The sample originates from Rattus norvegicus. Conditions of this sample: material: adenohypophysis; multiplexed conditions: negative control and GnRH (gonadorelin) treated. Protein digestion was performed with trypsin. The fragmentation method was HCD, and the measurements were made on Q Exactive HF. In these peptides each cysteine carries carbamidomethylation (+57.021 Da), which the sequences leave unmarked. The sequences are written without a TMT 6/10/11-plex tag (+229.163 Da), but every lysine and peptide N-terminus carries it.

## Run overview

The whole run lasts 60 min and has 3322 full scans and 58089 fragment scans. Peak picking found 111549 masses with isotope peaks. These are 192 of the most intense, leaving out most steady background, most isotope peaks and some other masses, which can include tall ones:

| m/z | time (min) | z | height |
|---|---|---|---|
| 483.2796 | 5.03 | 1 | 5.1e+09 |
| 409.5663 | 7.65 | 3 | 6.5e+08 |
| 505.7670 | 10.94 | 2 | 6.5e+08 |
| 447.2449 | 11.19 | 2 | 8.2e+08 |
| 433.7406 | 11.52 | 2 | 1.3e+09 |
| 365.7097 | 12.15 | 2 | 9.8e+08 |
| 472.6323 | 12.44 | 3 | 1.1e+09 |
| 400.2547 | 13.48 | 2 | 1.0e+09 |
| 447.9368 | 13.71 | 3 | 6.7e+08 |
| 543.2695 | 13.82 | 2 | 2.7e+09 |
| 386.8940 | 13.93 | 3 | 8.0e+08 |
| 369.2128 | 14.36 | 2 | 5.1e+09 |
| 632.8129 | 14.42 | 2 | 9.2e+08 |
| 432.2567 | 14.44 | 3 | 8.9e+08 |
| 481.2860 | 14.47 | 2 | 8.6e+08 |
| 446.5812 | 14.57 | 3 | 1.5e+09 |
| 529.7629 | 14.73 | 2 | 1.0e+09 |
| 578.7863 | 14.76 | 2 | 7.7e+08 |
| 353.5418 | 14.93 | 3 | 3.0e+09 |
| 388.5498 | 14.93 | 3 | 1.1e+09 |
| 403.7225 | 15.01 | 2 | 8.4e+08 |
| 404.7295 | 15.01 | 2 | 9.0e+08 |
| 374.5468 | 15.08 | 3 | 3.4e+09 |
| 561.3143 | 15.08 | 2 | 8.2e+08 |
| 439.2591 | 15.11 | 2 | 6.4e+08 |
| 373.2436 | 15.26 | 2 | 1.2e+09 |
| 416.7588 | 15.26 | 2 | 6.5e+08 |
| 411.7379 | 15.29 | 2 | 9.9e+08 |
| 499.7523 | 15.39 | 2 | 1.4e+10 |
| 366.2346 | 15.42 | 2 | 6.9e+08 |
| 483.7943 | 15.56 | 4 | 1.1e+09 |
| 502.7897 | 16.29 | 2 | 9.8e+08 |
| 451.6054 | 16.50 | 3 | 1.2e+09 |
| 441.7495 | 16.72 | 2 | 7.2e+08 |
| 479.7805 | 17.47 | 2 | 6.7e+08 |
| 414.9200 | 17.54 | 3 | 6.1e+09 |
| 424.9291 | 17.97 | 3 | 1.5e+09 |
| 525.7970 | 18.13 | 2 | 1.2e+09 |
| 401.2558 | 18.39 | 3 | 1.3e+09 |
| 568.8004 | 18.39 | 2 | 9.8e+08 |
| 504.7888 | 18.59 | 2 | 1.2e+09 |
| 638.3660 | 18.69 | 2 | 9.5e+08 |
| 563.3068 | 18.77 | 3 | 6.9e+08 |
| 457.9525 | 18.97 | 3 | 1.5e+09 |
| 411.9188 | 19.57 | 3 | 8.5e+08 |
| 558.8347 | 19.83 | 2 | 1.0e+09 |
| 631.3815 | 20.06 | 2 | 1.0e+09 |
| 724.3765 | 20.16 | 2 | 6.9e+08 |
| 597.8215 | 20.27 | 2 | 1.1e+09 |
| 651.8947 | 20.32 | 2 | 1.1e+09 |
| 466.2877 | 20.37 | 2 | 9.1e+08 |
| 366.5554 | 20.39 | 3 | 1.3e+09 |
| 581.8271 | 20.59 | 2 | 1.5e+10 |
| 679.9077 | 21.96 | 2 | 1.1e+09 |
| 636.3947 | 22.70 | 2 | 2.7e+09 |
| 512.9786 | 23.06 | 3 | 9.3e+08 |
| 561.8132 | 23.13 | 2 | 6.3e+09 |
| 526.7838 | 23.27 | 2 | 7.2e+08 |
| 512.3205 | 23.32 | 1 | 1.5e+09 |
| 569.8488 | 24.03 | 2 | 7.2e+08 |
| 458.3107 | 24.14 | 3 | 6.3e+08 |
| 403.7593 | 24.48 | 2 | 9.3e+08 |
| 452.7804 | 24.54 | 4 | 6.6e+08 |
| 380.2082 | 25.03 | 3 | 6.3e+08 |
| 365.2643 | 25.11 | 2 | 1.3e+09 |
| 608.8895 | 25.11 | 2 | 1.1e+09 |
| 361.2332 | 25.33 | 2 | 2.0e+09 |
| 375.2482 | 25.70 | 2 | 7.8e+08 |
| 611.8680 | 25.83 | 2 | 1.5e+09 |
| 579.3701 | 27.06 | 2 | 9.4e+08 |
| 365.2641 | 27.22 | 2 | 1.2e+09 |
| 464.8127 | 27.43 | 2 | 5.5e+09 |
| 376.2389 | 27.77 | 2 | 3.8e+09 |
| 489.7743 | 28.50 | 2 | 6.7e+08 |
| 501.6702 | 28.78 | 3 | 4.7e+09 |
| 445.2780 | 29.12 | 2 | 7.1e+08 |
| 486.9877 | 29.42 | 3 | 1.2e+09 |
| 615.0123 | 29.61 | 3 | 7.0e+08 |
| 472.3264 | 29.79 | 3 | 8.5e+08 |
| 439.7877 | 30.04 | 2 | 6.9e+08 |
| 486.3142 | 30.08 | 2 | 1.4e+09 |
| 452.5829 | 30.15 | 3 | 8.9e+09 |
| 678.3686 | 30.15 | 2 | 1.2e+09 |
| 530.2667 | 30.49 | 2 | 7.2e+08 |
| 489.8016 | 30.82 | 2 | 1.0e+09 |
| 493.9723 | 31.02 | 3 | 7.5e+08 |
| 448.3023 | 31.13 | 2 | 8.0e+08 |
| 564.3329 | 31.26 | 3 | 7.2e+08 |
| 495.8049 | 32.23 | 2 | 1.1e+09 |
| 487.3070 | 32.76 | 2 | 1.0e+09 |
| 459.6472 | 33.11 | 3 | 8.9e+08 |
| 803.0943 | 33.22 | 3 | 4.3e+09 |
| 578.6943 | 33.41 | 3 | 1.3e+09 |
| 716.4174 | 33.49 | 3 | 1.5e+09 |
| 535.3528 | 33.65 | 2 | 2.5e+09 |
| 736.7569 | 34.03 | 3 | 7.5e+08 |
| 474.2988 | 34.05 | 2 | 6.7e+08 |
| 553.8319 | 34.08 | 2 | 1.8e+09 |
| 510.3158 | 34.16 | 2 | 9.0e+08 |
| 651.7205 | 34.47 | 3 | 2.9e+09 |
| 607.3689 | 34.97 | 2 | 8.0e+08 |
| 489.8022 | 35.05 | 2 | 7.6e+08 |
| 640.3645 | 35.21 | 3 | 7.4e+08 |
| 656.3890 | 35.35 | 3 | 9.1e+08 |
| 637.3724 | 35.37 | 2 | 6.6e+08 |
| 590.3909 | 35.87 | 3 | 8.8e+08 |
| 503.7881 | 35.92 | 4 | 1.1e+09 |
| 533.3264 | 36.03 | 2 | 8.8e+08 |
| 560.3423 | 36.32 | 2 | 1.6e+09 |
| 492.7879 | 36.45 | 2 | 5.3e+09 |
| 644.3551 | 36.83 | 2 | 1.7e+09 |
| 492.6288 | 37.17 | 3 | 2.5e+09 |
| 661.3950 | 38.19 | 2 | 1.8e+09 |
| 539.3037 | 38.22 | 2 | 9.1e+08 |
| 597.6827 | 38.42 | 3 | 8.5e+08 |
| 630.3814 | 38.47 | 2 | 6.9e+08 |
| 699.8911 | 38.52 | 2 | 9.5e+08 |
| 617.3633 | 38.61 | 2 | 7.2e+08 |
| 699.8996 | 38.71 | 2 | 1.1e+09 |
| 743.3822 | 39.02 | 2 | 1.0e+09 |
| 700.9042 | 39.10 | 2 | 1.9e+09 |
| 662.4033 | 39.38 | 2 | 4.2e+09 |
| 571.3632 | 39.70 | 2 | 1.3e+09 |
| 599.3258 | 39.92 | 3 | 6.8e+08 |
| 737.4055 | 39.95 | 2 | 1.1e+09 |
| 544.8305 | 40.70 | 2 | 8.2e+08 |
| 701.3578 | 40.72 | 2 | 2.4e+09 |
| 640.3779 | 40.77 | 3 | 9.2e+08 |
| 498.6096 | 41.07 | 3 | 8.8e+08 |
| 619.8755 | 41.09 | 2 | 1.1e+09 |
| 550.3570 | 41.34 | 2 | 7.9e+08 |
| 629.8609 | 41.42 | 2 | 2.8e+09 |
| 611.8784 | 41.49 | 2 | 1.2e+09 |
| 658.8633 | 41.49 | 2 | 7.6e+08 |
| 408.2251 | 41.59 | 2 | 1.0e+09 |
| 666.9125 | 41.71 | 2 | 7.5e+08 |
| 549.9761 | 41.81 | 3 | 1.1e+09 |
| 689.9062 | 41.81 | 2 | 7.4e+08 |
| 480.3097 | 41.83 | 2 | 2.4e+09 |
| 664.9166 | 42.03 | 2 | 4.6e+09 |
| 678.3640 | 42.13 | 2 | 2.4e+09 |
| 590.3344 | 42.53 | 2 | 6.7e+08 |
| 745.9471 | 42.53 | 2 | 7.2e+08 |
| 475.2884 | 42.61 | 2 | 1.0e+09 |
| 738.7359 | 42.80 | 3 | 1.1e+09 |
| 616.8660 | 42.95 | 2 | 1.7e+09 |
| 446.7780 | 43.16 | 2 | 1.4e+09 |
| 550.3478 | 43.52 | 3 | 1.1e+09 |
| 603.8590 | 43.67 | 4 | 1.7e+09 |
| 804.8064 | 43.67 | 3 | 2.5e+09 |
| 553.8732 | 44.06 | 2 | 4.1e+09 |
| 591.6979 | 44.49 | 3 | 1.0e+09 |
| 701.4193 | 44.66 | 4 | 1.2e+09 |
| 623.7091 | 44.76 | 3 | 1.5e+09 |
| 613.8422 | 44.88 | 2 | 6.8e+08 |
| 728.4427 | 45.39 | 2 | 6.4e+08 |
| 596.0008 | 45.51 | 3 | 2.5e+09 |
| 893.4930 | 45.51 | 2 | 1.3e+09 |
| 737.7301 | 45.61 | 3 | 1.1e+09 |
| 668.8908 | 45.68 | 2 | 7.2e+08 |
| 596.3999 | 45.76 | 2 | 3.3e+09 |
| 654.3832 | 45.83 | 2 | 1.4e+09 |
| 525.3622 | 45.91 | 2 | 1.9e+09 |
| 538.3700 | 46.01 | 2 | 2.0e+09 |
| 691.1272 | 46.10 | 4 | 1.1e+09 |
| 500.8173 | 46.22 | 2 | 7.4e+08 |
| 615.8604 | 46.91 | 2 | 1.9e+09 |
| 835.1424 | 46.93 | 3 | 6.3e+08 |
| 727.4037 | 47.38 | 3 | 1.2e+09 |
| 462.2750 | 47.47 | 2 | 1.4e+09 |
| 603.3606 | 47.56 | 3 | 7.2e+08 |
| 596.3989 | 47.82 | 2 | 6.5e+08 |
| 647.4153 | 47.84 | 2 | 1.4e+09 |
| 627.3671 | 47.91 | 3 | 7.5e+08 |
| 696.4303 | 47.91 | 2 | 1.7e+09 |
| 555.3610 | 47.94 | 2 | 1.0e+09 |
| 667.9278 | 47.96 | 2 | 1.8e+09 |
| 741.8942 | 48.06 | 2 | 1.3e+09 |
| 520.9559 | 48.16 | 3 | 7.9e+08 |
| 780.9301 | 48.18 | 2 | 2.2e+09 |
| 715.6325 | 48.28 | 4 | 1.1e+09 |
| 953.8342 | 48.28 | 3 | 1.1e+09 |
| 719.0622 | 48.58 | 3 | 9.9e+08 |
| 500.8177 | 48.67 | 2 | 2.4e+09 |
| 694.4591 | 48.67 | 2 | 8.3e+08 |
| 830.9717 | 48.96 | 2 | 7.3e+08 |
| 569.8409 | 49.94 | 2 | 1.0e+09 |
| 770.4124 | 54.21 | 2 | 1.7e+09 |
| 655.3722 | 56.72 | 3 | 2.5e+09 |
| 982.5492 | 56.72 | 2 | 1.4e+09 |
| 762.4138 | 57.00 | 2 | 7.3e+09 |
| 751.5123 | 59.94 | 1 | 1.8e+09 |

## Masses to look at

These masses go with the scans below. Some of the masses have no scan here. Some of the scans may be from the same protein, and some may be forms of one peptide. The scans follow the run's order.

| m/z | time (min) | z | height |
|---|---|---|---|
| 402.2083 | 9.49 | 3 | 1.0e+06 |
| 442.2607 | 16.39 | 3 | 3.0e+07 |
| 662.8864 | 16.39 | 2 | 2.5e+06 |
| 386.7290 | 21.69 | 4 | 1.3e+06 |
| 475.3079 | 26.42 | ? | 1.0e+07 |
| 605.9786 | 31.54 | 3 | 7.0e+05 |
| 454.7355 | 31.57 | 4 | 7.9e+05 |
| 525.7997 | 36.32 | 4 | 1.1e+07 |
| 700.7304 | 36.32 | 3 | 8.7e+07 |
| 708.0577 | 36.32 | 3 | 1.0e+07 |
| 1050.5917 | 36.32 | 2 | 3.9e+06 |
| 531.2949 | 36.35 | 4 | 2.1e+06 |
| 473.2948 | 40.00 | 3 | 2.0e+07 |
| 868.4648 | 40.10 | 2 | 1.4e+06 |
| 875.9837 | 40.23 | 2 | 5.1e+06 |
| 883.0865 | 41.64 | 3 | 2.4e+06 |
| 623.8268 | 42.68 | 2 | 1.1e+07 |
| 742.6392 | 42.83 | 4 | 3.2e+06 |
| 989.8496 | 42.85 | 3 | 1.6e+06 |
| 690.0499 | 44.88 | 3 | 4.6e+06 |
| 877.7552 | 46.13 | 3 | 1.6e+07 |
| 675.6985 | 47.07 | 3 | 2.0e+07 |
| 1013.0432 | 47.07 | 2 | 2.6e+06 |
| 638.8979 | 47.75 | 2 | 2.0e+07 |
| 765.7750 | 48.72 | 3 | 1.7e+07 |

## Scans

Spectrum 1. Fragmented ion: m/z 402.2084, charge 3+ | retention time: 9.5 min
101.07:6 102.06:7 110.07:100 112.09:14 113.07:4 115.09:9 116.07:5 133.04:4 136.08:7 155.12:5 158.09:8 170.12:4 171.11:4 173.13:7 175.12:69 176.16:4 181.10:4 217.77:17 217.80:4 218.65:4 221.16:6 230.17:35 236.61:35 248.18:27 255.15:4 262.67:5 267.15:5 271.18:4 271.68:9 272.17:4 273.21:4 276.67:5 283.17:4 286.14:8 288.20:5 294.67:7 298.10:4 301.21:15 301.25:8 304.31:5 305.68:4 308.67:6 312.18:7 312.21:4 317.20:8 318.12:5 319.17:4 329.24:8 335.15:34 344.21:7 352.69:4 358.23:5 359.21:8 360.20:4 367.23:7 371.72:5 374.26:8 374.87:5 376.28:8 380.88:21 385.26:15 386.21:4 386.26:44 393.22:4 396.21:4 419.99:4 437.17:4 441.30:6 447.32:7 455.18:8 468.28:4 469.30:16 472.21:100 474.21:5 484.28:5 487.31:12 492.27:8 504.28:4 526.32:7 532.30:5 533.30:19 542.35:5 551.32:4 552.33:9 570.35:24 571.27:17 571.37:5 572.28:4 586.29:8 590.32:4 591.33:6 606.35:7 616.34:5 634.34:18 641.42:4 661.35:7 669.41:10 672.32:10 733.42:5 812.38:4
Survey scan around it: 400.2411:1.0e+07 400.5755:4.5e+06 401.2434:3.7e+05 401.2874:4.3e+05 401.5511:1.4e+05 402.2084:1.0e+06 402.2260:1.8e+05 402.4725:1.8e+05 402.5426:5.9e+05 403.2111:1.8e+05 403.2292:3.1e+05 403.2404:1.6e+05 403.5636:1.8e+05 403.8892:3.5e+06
Top hit: VGM[+15.9949]TVHCR [very strong]
Source protein: SPT6 homolog, histone chaperone and transcription elongation factor (Supt6h, F1LR36)
Peak assignments: 110.07 [imm H] | 472.21 [y3] | 175.12 [y1] | 386.26 [b2] | 230.17 [whole tag] | 236.61 [y3²⁺] | 335.15 [y2] | 570.35 [b4-CH4SO] | 380.88 [precursor-CH4SO³⁺] | 533.30 [b3] | 634.34 [b4] | 469.30 [b3-CH4SO] | 112.09 [imm R-NH3] | 672.32 [y5] | 669.41 [b5-CH4SO] | 329.24 [b1] | 301.25 [a1] | 286.14 [y4²⁺] | 158.09 [y1-NH3] | 455.18 [y3-NH3] | 606.35 [a4] | 318.12 [y2-NH3] | 616.34 [b4-H2O] | 733.42 [b5] | 298.10 [internal-HC] | 133.04 [imm C(cam)]

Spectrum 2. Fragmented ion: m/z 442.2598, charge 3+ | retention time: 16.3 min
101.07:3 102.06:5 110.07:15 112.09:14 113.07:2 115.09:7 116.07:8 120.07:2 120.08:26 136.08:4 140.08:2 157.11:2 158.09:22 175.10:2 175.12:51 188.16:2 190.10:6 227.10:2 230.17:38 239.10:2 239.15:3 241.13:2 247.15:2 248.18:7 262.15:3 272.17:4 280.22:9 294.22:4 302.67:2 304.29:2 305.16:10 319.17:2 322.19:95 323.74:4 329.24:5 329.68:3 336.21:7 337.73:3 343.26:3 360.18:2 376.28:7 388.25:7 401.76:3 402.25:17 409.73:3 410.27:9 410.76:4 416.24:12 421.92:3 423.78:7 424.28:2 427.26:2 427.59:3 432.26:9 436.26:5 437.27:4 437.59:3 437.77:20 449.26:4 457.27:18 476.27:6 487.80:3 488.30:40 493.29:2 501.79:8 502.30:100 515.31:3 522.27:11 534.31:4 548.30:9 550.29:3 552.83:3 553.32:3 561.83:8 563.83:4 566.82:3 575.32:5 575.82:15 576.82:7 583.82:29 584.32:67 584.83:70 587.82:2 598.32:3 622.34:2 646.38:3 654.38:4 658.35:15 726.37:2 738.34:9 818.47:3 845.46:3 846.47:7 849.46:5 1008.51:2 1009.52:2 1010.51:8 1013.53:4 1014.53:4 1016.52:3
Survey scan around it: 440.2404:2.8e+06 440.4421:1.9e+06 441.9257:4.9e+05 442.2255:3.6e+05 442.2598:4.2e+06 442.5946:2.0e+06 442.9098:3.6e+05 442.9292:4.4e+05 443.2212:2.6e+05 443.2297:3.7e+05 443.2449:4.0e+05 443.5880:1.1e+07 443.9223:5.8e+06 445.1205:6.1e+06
Top hit: KSEAEFR [very strong]
Source protein: SPT6 homolog, histone chaperone and transcription elongation factor (Supt6h, F1LR36)
Peak assignments: 502.30 [b5²⁺] | 322.19 [y2] | 175.12 [y1] | 230.17 [whole tag] | 120.08 [imm F] | 158.09 [y1-NH3] | 437.77 [b4²⁺] | 402.25 [b3²⁺] | 112.09 [imm R-NH3] | 522.27 [y4] | 305.16 [y2-NH3] | 738.34 [y6] | 102.06 [imm E] | 436.26 [precursor-H2O³⁺] | 294.22 [b1²⁺] | 337.73 [b2²⁺] | 566.82 [b6-H2O²⁺] | 157.11 [y1-H2O] | 493.29 [b5-H2O²⁺]

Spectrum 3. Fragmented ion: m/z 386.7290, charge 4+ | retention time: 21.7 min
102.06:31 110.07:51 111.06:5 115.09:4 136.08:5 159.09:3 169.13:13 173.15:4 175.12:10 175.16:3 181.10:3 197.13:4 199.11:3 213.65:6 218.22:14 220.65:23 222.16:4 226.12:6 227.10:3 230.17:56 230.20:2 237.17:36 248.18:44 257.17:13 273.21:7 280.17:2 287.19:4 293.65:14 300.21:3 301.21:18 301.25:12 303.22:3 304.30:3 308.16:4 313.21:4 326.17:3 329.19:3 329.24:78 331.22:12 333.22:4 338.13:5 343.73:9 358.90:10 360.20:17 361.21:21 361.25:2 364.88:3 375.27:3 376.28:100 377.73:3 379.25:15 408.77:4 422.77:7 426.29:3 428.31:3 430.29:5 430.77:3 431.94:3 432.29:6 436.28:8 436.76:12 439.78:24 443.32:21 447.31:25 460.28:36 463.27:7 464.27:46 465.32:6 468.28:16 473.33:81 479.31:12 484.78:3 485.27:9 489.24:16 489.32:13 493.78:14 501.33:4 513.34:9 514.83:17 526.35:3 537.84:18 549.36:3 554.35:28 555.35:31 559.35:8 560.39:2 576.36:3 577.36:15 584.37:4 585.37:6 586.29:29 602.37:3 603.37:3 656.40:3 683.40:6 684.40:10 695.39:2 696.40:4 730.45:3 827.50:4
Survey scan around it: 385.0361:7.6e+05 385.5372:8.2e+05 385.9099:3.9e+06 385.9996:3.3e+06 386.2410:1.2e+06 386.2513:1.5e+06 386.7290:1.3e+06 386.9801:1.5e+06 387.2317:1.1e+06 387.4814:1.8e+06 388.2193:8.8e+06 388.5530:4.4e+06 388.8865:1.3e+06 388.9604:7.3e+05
Top hit: no confident match

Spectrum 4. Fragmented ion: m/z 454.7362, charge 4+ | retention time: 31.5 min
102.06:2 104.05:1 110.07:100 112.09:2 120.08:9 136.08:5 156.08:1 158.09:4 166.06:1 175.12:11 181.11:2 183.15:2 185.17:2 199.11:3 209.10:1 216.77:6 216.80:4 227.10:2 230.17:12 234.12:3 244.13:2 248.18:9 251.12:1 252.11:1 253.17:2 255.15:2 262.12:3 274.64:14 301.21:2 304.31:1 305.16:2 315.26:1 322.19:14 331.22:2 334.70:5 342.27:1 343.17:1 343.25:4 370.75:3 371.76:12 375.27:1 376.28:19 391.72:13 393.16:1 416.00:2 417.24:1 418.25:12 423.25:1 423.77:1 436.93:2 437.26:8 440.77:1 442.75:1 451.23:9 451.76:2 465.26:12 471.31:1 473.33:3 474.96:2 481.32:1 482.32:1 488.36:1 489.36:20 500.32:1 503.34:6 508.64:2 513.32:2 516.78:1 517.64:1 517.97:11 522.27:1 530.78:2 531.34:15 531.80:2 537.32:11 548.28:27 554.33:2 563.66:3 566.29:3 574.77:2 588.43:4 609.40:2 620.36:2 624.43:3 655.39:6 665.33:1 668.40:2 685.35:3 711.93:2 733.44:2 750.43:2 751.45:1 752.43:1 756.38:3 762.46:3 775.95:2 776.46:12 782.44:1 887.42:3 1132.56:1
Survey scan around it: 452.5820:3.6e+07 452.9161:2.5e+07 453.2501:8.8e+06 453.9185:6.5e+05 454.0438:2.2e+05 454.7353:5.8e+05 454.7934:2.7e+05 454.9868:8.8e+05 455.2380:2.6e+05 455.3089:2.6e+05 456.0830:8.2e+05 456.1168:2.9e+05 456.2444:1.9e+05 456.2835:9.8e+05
Top hit: TSIHNFMAHPEFR [very strong]
Source protein: Plasma membrane calcium-transporting ATPase 2 (Atp2b2, P11506)
Peak assignments: 110.07 [imm H] | 548.28 [y4] | 531.34 [b3] | 274.64 [y4²⁺] | 322.19 [y2] | 391.72 [b5²⁺] | 465.26 [b6²⁺] | 418.25 [b2] | 230.17 [whole tag] | 175.12 [y1] | 120.08 [imm F] | 451.23 [y3] | 503.34 [a3] | 334.70 [b4²⁺] | 158.09 [y1-NH3] | 234.12 [internal-NF-CO] | 756.38 [y6] | 685.35 [y5] | 262.12 [internal-NF] | 566.29 [b8²⁺] | 887.42 [y7] | 199.11 [internal-PE-CO] | 227.10 [internal-PE] | 112.09 [imm R-NH3] | 530.78 [b7²⁺] | 305.16 [y2-NH3] | 668.40 [b4] | 181.11 [internal-AH-CO] | 574.77 [y9²⁺] | 513.32 [b3-H2O] | 102.06 [imm E] | 331.22 [b1] | 252.11 [internal-HN] | 104.05 [imm M] | 343.17 [y5²⁺] | 522.27 [b7-NH3²⁺] | 209.10 [internal-AH] | 782.44 [b5] | 393.16 [internal-NFM]

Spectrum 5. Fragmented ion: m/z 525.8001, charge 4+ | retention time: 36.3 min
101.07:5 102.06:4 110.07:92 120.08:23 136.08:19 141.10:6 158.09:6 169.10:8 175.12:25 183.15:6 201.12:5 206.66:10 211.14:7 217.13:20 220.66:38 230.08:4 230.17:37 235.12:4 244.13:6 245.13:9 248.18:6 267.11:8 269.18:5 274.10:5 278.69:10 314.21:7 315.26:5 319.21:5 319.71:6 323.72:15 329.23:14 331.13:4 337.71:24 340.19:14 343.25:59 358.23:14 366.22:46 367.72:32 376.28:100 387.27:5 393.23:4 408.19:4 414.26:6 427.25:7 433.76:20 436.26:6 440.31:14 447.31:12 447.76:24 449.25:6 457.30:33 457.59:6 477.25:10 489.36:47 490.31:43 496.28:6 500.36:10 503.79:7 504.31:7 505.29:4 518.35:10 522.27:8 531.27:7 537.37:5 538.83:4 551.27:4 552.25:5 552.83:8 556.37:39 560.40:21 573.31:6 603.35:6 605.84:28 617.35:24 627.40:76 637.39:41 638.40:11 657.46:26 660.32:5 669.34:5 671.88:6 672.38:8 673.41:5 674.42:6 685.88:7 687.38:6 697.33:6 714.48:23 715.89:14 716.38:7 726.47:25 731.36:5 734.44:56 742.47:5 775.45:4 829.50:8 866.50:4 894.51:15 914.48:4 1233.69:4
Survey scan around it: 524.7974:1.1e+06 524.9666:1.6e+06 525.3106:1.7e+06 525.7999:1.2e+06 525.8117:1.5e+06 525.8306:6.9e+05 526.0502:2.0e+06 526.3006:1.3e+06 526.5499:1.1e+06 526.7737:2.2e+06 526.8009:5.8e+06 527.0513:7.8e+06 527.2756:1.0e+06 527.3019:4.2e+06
Top hit: QVVAVTGDGTNDGPALK [very strong]
Source protein: Plasma membrane calcium-transporting ATPase 2 (Atp2b2, P11506) (or a close relative)
Peak assignments: 376.28 [y1] | 627.40 [b4] | 489.36 [y2] | 556.37 [b3] | 230.17 [whole tag] | 457.30 [b2] | 657.46 [y4] | 726.47 [b5] | 714.48 [y5] | 560.40 [y3] | 329.23 [y4²⁺] | 358.23 [b1] | 829.50 [y6] | 274.10 [internal-TGD] | 101.07 [imm Q] | 230.08 [internal-GDG] | 331.13 [internal-TND]
Looks chimeric with: LPPHGYPLEHPFNK/4 at m/z 526.80, with 440.31 [b2] | 637.39 [y3] | 674.42 [b4] | 734.44 [y4] | 1233.69 [b9]

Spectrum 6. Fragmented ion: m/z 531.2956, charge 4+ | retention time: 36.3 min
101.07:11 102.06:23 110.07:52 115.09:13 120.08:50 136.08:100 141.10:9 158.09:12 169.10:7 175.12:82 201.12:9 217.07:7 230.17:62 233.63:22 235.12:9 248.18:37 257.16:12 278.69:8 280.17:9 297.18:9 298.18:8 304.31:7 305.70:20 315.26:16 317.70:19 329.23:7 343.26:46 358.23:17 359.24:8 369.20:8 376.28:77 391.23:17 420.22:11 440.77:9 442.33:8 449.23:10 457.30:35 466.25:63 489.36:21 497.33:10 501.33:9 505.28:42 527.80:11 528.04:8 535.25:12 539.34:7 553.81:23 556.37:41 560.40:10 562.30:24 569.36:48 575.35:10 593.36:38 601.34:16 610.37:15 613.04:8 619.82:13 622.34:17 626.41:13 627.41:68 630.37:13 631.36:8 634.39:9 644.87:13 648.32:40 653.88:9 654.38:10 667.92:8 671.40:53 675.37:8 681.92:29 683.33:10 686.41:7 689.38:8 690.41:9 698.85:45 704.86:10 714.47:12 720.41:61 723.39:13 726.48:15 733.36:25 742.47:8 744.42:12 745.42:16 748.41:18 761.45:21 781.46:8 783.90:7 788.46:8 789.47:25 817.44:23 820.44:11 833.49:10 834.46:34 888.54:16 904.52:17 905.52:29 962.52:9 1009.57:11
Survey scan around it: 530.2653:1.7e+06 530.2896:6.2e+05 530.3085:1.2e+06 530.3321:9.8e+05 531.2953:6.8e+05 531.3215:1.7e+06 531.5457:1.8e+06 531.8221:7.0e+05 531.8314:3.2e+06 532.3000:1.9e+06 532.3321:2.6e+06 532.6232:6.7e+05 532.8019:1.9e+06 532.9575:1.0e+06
Relative to scan 5, this peptide measures about 21.98 Da heavier. The peaks in common include that scan's b3, b4, b5, y1, y2, y3, y4²⁺ and y5.
Top hit: QVVAVTGDGTNDGPALK, carrying a sodium ion in place of a proton (+21.982 Da) at an undetermined site [strong]
Source protein: Plasma membrane calcium-transporting ATPase 2 (Atp2b2, P11506) (or a close relative)
Peak assignments: 376.28 [y1] | 627.41 [b4] | 230.17 [whole tag] | 698.85 [y12²⁺] | 556.37 [b3] | 648.32 [y11²⁺] | 457.30 [b2] | 834.46 [y6-NH3] | 562.30 [y9²⁺] | 489.36 [y2] | 358.23 [b1] | 726.48 [b5] | 610.37 [b4-NH3] | 619.82 [y10²⁺] | 714.47 [y5] | 101.07 [imm Q] | 560.40 [y3] | 783.90 [y14²⁺] | 329.23 [y4²⁺] | 539.34 [b3-NH3]

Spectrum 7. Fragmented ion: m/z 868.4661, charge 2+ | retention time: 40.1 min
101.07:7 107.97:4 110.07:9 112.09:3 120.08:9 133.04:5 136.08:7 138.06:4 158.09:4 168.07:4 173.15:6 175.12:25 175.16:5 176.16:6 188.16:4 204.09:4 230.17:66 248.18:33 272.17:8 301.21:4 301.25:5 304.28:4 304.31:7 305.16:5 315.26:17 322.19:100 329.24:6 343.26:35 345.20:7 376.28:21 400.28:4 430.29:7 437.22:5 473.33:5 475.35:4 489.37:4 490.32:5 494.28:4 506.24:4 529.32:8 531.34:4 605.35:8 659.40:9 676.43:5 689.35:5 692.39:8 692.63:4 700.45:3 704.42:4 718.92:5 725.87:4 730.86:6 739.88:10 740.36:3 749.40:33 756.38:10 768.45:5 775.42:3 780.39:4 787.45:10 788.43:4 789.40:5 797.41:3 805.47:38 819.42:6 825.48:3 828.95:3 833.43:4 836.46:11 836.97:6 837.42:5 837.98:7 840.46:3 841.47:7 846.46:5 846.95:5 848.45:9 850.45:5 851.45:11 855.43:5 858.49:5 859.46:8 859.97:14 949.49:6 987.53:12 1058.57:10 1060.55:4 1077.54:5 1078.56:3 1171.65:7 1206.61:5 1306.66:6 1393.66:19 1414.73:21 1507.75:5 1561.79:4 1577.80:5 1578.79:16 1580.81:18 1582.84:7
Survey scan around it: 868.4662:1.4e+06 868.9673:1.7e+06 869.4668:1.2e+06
Top hit: ISTQQAEALQDFR [very strong]
Source protein: DIS3-like exonuclease 1 (Dis3l, Q5U2P0)
Peak assignments: 322.19 [y2] | 230.17 [whole tag] | 343.26 [b1] | 749.40 [y6] | 175.12 [y1] | 1414.73 [b11] | 1393.66 [y12] | 315.26 [a1] | 859.97 [precursor-H2O²⁺ M+1] | 987.53 [b7] | 787.45 [b5] | 1058.57 [b8] | 120.08 [imm F] | 659.40 [b4] | 859.46 [precursor-H2O²⁺] | 430.29 [b2] | 841.47 [b6-NH3] | 101.07 [imm Q] | 1171.65 [b9] | 1306.66 [y11] | 949.49 [y8] | 305.16 [y2-NH3] | 437.22 [y3] | 858.49 [b6] | 1077.54 [y9] | 158.09 [y1-NH3] | 531.34 [b3] | 112.09 [imm R-NH3]

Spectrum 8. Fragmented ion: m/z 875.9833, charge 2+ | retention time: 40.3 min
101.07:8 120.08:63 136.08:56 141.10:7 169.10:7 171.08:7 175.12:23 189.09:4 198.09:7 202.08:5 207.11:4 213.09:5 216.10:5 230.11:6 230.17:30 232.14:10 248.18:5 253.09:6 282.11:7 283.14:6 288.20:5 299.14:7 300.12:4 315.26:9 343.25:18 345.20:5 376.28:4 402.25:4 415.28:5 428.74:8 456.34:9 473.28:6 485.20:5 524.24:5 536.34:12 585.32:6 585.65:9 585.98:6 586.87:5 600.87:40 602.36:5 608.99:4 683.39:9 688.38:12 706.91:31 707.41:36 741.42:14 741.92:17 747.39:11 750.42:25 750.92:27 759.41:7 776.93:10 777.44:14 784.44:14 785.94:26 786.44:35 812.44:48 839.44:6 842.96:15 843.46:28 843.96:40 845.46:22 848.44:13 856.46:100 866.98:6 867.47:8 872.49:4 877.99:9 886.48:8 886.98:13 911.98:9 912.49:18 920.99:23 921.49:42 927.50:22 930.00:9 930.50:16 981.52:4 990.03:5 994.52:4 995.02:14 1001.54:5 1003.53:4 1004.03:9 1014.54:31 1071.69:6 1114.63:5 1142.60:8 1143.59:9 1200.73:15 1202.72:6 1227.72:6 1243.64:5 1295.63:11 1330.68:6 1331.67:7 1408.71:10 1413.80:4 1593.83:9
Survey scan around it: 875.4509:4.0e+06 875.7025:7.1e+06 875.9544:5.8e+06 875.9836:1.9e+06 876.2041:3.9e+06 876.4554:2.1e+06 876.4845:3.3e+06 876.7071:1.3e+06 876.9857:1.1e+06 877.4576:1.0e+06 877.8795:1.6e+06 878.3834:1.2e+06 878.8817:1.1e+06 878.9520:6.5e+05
Top hit: IISSNQELIYEGR [very strong]
Source protein: Serine/threonine-protein kinase TBK1 (Tbk1, D4A7D3)
Peak assignments: 136.08 [imm Y] | 230.17 [whole tag] | 750.42 [y6] | 175.12 [y1] | 343.25 [b1] | 1295.63 [y11] | 232.14 [y2] | 1408.71 [y12] | 456.34 [b2] | 315.26 [a1] | 867.47 [precursor-NH3²⁺] | 101.07 [imm Q] | 866.98 [precursor-H2O²⁺] | 1227.72 [b9] | 524.24 [y4] | 1114.63 [b8] | 1001.54 [b7] | 872.49 [b6]
Looks chimeric with: KLELEEPDSANSSFYSTQSAPASQANLR/4 at m/z 875.45, with 288.20 [y2] | 402.25 [y3] | 473.28 [y4] | 688.38 [y6] | 759.41 [y7] | 856.46 [y8] | 927.50 [y9] | 1014.54 [y10] | 1071.69 [b5] | 1142.60 [y11] | 1200.73 [b6] | 1243.64 [y12]

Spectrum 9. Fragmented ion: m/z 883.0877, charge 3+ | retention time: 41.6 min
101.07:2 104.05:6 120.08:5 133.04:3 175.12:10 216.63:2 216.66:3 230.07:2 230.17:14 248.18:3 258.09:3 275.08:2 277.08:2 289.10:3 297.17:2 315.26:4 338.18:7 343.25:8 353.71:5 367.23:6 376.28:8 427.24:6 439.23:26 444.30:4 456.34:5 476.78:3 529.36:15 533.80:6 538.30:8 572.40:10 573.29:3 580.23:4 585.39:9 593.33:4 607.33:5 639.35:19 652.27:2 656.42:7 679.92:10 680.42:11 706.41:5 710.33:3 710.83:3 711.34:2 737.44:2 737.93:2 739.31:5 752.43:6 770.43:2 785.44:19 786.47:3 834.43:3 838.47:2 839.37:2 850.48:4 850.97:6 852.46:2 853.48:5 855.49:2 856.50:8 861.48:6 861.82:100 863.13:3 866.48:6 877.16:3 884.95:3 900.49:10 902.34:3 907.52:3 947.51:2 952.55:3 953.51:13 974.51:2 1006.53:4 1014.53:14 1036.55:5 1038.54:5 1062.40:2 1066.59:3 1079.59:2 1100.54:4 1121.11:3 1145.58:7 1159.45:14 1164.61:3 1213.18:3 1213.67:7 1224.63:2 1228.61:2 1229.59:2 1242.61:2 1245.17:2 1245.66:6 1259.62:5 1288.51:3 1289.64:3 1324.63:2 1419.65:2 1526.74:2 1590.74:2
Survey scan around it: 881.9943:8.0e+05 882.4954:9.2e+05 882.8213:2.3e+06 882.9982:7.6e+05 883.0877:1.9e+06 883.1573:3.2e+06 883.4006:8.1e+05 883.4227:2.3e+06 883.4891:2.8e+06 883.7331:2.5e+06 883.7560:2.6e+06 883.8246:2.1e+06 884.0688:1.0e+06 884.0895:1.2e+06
Top hit: LIEAEDNMNCQM[+15.9949]SNITVTYR [very strong]
Source protein: Small nuclear ribonucleoprotein Sm D3 (Snrpd3, A0ABK0L1P4)
Peak assignments: 439.23 [y3] | 639.35 [y5] | 1014.53 [b7] | 230.17 [whole tag] | 953.51 [y8] | 175.12 [y1] | 900.49 [b6] | 585.39 [b3] | 343.25 [b1] | 538.30 [y4] | 1145.58 [b8] | 656.42 [b4] | 338.18 [y2] | 104.05 [imm M] | 866.48 [y7] | 752.43 [y6] | 456.34 [b2] | 1259.62 [b9] | 1036.55 [y9-CH4SO] | 1100.54 [y9] | 315.26 [a1] | 133.04 [imm C(cam)] | 1164.61 [y10-CH4SO] | 1228.61 [y10] | 1324.63 [y11-CH4SO] | 1419.65 [b10] | 1242.61 [b9-NH3] | 101.07 [imm Q]

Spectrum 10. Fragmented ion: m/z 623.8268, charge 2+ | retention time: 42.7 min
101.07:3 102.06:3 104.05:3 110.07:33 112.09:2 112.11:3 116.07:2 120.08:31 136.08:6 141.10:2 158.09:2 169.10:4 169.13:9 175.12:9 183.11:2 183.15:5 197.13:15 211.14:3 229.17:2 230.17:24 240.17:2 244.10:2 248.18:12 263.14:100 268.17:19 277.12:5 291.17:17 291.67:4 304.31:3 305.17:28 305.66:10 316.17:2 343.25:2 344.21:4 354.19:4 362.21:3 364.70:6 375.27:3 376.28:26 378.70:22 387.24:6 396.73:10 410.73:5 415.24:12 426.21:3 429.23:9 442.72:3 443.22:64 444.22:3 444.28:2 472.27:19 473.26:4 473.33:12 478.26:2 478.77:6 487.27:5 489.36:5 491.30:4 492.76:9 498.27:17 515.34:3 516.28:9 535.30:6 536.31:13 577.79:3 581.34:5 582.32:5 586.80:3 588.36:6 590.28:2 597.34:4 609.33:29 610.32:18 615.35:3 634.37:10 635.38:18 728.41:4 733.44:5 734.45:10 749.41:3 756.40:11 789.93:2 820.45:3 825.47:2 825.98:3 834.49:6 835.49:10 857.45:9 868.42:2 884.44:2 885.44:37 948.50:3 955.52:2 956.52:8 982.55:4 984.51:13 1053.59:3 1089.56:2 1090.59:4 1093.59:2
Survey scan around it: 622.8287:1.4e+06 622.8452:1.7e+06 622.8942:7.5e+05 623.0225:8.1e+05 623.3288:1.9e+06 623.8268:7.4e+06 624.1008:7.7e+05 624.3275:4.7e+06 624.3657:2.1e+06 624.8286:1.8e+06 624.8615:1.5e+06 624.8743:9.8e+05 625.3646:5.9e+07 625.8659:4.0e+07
Top hit: NQHFEVPF [strong]
Source protein: SPT6 homolog, histone chaperone and transcription elongation factor (Supt6h, F1LR36)
Peak assignments: 263.14 [y2] | 443.22 [b5²⁺] | 885.44 [b5] | 110.07 [imm H] | 120.08 [imm F] | 609.33 [b3] | 230.17 [whole tag] | 378.70 [b4²⁺] | 472.27 [b2] | 197.13 [internal-VP] | 984.51 [b6] | 756.40 [b4] | 169.13 [internal-VP-CO] | 492.76 [b6²⁺] | 857.45 [a5] | 956.52 [a6] | 581.34 [a3] | 277.12 [internal-FE] | 344.21 [b1] | 728.41 [a4] | 102.06 [imm E] | 362.21 [y3] | 101.07 [imm Q] | 868.42 [b5-NH3]

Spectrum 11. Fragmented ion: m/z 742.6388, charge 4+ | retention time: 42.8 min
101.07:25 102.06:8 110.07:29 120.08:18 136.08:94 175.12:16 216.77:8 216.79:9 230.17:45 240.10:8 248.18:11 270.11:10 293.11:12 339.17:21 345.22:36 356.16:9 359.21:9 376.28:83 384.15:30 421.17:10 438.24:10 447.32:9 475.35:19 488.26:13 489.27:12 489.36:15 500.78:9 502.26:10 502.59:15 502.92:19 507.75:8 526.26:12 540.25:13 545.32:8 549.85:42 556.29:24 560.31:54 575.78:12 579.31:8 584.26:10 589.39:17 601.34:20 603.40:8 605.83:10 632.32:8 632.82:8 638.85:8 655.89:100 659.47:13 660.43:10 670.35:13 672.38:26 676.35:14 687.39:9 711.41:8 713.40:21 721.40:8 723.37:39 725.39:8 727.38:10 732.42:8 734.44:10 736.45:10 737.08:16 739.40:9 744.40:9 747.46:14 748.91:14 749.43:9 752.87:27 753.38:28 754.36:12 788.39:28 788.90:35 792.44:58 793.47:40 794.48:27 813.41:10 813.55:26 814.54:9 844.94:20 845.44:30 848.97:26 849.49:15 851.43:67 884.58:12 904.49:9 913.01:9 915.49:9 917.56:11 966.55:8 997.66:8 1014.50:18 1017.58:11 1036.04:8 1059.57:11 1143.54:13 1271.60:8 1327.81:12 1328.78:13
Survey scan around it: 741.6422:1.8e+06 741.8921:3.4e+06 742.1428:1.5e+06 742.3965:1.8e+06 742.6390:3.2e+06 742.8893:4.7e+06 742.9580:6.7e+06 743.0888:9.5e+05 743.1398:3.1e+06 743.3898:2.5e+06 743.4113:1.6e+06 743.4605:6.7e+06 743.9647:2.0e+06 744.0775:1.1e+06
Top hit: MQAYQYEQISADPDKPLADGIR [very strong]
Source protein: SPT6 homolog, histone chaperone and transcription elongation factor (Supt6h, F1LR36)
Peak assignments: 655.89 [y10²⁺] | 136.08 [imm Y] | 851.43 [b5] | 792.44 [y13²⁺] | 560.31 [b3] | 230.17 [whole tag] | 549.85 [y8²⁺] | 723.37 [b4] | 345.22 [y3] | 848.97 [y14²⁺] | 101.07 [imm Q] | 713.40 [y11²⁺] | 1014.50 [b6] | 175.12 [y1] | 748.91 [y12²⁺] | 1143.54 [b7] | 489.27 [b2] | 421.17 [internal-QYE] | 913.01 [y15²⁺] | 904.49 [y15-NH3²⁺] | 1271.60 [b8] | 102.06 [imm E]

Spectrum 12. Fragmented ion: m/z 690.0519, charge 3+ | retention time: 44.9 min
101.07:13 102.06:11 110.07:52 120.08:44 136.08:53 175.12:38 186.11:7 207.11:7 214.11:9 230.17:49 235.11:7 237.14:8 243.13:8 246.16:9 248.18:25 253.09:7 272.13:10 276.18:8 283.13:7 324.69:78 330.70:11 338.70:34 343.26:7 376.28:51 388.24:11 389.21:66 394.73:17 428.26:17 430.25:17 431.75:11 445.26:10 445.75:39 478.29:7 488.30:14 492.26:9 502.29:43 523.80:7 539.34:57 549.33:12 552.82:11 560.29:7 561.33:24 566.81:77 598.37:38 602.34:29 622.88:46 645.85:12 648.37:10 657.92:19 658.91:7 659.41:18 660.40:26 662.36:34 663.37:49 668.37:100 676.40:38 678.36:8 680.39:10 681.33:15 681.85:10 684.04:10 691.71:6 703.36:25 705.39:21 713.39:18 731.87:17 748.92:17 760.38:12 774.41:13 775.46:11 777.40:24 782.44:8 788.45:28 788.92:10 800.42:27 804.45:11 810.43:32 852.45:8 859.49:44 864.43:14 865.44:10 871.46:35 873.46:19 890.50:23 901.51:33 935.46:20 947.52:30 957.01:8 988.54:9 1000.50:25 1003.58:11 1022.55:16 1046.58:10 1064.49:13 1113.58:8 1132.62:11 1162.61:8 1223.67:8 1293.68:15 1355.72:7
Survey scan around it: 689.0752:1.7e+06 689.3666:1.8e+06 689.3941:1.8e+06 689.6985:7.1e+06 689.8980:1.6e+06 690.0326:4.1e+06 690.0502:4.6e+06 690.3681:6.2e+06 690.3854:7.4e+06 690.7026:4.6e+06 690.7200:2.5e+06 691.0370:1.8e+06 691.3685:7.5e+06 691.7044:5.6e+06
Top hit: MTVVQAYVGDVHYK [very strong]
Source protein: Plasma membrane calcium-transporting ATPase 2 (Atp2b2, P11506)
Peak assignments: 539.34 [y2] | 136.08 [imm Y] | 110.07 [imm H] | 376.28 [y1] | 230.17 [whole tag] | 859.49 [b6] | 445.75 [y5²⁺] | 676.40 [y3] | 338.70 [y3²⁺] | 947.52 [y6] | 788.45 [b5] | 660.40 [b4] | 561.33 [b3] | 890.50 [y5] | 873.46 [y5-NH3] | 1293.68 [b10] | 101.07 [imm Q] | 388.24 [y4²⁺] | 775.46 [y4] | 1046.58 [y7] | 523.80 [y7²⁺]
Looks chimeric with: RFDEILEASDGIM[+15.9949]VAR/3 at m/z 689.70, with 175.12 [y1] | 246.16 [y2] | 492.26 [y4] | 648.37 [b3] | 864.43 [y8] | 935.46 [y9] | 1003.58 [b6] | 1132.62 [b7]

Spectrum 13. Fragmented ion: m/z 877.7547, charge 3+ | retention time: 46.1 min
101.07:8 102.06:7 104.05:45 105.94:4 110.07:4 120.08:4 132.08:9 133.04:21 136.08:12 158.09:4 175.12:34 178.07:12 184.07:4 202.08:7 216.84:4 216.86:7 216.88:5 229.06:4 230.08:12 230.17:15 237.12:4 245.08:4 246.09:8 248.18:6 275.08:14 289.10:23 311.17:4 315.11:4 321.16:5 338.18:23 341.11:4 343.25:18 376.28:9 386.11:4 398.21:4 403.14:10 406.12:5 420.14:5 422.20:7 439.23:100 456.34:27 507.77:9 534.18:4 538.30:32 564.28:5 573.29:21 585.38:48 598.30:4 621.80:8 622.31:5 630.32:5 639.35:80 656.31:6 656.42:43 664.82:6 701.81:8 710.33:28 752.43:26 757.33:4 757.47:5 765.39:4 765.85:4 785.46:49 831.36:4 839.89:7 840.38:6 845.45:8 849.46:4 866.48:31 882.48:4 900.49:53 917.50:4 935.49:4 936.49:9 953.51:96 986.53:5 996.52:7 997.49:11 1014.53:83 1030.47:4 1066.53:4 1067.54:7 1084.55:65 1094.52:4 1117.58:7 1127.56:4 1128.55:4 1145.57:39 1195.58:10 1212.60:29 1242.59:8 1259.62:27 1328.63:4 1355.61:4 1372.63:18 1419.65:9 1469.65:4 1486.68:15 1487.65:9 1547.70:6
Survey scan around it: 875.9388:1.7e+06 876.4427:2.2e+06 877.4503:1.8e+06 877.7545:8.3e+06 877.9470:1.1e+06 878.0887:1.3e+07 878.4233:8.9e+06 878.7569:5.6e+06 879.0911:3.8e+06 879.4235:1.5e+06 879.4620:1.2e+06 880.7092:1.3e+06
Against scan 9, this peptide measures about 16.00 Da lighter. Shared peaks include that scan's y1, y2, y3, y4, y5, y6, y7 and y8. Moved by the same mass: scan 9's y9 to 1084.55, y10 to 1212.60.
Top hit: LIEAEDNMNCQMSNITVTYR [very strong]
Source protein: Small nuclear ribonucleoprotein Sm D3 (Snrpd3, A0ABK0L1P4)
Peak assignments: 439.23 [y3] | 953.51 [y8] | 1014.53 [b7] | 639.35 [y5] | 1084.55 [y9] | 900.49 [b6] | 785.46 [b5] | 585.38 [b3] | 104.05 [imm M] | 656.42 [b4] | 1145.57 [b8] | 175.12 [y1] | 538.30 [y4] | 866.48 [y7] | 1212.60 [y10] | 456.34 [b2] | 1259.62 [b9] | 752.43 [y6] | 289.10 [internal-CQ] | 338.18 [y2] | 133.04 [imm C(cam)] | 1372.63 [y11] | 343.25 [b1] | 1486.68 [y12] | 230.17 [whole tag] | 275.08 [internal-NC] | 136.08 [imm Y] | 230.08 [internal-DN] | 1195.58 [y10-NH3] | 403.14 [internal-NCQ] | 1419.65 [b10] | 936.49 [y8-NH3] | 1242.59 [b9-NH3] | 246.09 [internal-NM] | 101.07 [imm Q] | 102.06 [imm E] | 996.52 [b7-H2O] | 422.20 [y3-NH3] | 202.08 [internal-SN] | 1117.58 [a8] | 1547.70 [b11] | 986.53 [a7] | 420.14 [internal-CQM] | 321.16 [y2-NH3] | 757.47 [a5] | 406.12 [internal-MNC] | 1066.53 [y9-H2O] | 184.07 [internal-SN-H2O] | 1128.55 [b8-NH3] | 534.18 [internal-MNCQ] | 882.48 [b6-H2O] | 311.17 [y5-H2O²⁺] | 158.09 [y1-NH3] | 245.08 [internal-ED] | 1127.56 [b8-H2O] | 1469.65 [y12-NH3] | 1355.61 [y11-NH3]

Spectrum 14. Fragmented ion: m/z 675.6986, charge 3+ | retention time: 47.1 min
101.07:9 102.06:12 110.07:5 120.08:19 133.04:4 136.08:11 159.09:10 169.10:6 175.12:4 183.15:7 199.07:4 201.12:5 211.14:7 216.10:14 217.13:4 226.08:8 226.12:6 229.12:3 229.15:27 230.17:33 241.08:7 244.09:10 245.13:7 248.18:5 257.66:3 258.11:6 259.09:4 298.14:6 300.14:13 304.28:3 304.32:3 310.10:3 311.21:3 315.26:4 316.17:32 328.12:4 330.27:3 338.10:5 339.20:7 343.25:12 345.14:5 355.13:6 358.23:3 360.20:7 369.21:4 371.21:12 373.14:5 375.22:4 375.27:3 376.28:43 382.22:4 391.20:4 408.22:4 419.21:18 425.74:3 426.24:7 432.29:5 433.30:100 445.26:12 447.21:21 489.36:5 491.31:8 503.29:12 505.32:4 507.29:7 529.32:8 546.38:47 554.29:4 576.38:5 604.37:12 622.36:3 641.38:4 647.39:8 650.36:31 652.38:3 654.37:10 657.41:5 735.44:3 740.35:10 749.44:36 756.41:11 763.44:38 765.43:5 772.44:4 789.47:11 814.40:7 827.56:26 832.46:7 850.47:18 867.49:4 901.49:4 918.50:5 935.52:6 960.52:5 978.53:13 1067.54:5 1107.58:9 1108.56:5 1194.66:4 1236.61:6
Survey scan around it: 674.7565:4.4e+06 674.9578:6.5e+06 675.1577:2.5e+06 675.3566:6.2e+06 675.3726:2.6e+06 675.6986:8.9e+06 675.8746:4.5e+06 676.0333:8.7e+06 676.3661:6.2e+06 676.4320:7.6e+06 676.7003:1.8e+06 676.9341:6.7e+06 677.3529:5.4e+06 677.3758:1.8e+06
Top hit: ICFLSQEENELGK [very strong]
Source protein: Islet cell autoantigen 1 (Ica1, Q63054)
Peak assignments: 433.30 [y2] | 546.38 [y3] | 376.28 [y1] | 763.44 [b4] | 230.17 [whole tag] | 650.36 [b3] | 120.08 [imm F] | 850.47 [b5] | 978.53 [b6] | 503.29 [b2] | 102.06 [imm E] | 343.25 [b1] | 789.47 [y5] | 101.07 [imm Q] | 1107.58 [b7] | 832.46 [b5-H2O] | 1236.61 [b8] | 355.13 [internal-EEN-H2O] | 918.50 [y6] | 960.52 [b6-H2O] | 657.41 [y4-H2O] | 345.14 [internal-SQE] | 373.14 [internal-EEN] | 315.26 [a1] | 133.04 [imm C(cam)] | 901.49 [y6-NH3] | 772.44 [y5-NH3] | 622.36 [a3] | 735.44 [a4]
Looks chimeric with: QSPVDIDTGTAQHDPSLQPLLICYDK/5 at m/z 674.76, with 445.26 [b2] | 491.31 [y2] | 641.38 [b4] | 654.37 [y3] | 756.41 [b5] | 814.40 [y4]

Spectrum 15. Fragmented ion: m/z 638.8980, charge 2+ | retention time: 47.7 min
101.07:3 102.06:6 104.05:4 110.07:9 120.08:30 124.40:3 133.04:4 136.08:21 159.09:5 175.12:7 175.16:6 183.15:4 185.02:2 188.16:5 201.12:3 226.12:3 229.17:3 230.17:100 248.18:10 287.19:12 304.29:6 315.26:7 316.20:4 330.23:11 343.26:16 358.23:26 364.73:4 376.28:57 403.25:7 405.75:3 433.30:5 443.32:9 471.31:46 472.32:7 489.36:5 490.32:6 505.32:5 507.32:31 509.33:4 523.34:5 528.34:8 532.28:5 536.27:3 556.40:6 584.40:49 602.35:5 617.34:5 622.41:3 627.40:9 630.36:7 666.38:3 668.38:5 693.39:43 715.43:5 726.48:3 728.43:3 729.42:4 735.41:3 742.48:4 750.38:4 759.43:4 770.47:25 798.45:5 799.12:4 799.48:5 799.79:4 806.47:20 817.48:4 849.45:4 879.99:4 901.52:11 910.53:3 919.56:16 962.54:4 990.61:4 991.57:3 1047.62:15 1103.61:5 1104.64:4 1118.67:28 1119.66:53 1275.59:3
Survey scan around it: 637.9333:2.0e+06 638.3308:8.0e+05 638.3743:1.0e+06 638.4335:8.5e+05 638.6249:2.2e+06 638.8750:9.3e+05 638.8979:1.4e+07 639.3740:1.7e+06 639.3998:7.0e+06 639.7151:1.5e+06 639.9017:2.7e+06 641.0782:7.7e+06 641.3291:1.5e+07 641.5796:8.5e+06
Top hit: GALLWMK [very strong]
Source protein: Islet cell autoantigen 1 (Ica1, Q63054) (or a close relative)
Peak assignments: 230.17 [whole tag] | 376.28 [y1] | 584.40 [b4] | 471.31 [b3] | 693.39 [y3] | 507.32 [y2] | 358.23 [b2] | 770.47 [b5] | 806.47 [y4] | 919.56 [y5] | 287.19 [b1] | 901.52 [b6] | 330.23 [a2] | 443.32 [a3] | 556.40 [a4] | 159.09 [imm W] | 990.61 [y6] | 742.48 [a5] | 104.05 [imm M]

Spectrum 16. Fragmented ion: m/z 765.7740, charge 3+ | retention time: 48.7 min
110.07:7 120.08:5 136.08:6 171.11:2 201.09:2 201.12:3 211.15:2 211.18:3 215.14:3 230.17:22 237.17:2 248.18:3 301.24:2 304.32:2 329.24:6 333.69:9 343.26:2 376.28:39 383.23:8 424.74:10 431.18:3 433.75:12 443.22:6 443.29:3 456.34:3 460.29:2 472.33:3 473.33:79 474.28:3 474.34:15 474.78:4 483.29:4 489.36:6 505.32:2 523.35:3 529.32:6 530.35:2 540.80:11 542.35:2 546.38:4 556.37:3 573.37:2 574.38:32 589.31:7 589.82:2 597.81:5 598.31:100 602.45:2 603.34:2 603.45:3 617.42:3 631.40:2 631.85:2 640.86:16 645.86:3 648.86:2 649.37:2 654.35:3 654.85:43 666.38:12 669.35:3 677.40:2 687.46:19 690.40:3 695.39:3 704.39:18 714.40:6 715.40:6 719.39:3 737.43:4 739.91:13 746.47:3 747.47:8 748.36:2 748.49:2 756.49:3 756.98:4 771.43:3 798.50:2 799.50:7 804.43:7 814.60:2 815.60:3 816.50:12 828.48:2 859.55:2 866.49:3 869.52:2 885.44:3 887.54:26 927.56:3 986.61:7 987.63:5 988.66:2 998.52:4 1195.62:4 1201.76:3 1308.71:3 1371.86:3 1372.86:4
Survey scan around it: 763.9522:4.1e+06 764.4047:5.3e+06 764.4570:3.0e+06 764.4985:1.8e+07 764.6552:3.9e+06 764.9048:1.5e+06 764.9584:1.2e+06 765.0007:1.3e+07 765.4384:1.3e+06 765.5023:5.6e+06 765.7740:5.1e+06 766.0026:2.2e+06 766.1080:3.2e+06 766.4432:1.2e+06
Top hit: GLEHVTVDDLVAEITPK isolated at M+1 [strong]
Source protein: Transcription and mRNA export factor ENY2 (Eny2, A6HRB2)
Peak assignments: 598.31 [b9²⁺] | 473.33 [y2] | 654.85 [b10²⁺] | 376.28 [y1] | 574.38 [y3] | 887.54 [y6] | 230.17 [whole tag] | 687.46 [y4] | 704.39 [b11²⁺] | 739.91 [b12²⁺] | 816.50 [y5] | 433.75 [b6²⁺] | 666.38 [b4] | 540.80 [b8²⁺] | 424.74 [b6-H2O²⁺] | 333.69 [b4²⁺] | 383.23 [b5²⁺] | 110.07 [imm H] | 799.50 [y5-H2O M+1] | 804.43 [b13²⁺] | 986.61 [y7] | 589.31 [b9-H2O²⁺] | 529.32 [b3] | 1195.62 [b9] | 483.29 [b7²⁺] | 474.78 [b7-H2O²⁺ M+1] | 215.14 [internal-IT] | 431.18 [internal-TVDD] | 201.12 [internal-VT] | 695.39 [b11-H2O²⁺] | 556.37 [y3-H2O] | 866.49 [b6] | 474.28 [b7-H2O²⁺] | 1308.71 [b10] | 201.09 [internal-AE] | 171.11 [internal-VA] | 798.50 [y5-H2O] | 237.17 [y2²⁺]

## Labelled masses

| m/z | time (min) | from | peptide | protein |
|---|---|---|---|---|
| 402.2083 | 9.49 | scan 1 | VGM[+15.9949]TVHCR | Supt6h |
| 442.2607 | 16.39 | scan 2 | KSEAEFR | Supt6h |
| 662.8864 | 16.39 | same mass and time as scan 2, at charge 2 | KSEAEFR | Supt6h |
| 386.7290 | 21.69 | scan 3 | unassigned | - |
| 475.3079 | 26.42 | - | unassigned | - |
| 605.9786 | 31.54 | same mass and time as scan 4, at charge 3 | TSIHNFMAHPEFR | Atp2b2 |
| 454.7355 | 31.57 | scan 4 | TSIHNFMAHPEFR | Atp2b2 |
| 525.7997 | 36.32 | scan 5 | QVVAVTGDGTNDGPALK | Atp2b2 (or a close relative) |
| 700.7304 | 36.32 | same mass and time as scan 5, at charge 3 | QVVAVTGDGTNDGPALK | Atp2b2 (or a close relative) |
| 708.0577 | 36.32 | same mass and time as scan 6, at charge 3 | QVVAVTGDGTNDGPALK, carrying a sodium ion in place of a proton (+21.982 Da) at an undetermined site | Atp2b2 (or a close relative) |
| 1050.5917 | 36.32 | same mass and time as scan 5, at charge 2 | QVVAVTGDGTNDGPALK | Atp2b2 (or a close relative) |
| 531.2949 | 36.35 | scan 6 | QVVAVTGDGTNDGPALK and a sodium ion in place of a proton (+21.982 Da), position not fixed by the fragments | Atp2b2 (or a close relative) |
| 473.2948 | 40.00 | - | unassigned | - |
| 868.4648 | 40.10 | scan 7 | ISTQQAEALQDFR | Dis3l |
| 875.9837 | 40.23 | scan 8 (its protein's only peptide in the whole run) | IISSNQELIYEGR | Tbk1 (rests on one peptide) |
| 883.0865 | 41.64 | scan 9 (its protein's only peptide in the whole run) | LIEAEDNMNCQM[+15.9949]SNITVTYR | Snrpd3 (rests on one peptide) |
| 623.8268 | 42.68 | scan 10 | NQHFEVPF | Supt6h |
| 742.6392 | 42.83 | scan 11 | MQAYQYEQISADPDKPLADGIR | Supt6h |
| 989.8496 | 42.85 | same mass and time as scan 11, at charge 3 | MQAYQYEQISADPDKPLADGIR | Supt6h |
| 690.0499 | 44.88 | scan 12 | MTVVQAYVGDVHYK | Atp2b2 |
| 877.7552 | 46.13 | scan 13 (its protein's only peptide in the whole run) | LIEAEDNMNCQMSNITVTYR | Snrpd3 (rests on one peptide) |
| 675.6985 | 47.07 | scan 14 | ICFLSQEENELGK | Ica1 |
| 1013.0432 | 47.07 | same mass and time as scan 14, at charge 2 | ICFLSQEENELGK | Ica1 |
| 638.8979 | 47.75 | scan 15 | GALLWMK | Ica1 (or a close relative) |
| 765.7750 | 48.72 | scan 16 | GLEHVTVDDLVAEITPK isolated at M+1 | Eny2 |

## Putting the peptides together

- Scans 1, 2, 10 and 11: 4 peptides of SPT6 homolog, histone chaperone and transcription elongation factor (Supt6h, F1LR36). These scans cover residues 368-375, 420-441, 898-904 and 1259-1266 of its 1726 residues.
- Scans 4, 5, 6 and 12: 3 peptides of Plasma membrane calcium-transporting ATPase 2 (Atp2b2, P11506). These scans cover residues 509-522, 813-829 and 1162-1174 of its 1243 residues. 1 of the peptides could also come from a close relative.
- Scans 14 and 15: 2 peptides of Islet cell autoantigen 1 (Ica1, Q63054). These scans cover residues 83-95 and 167-173 of its 480 residues. 1 of the peptides could also come from a close relative.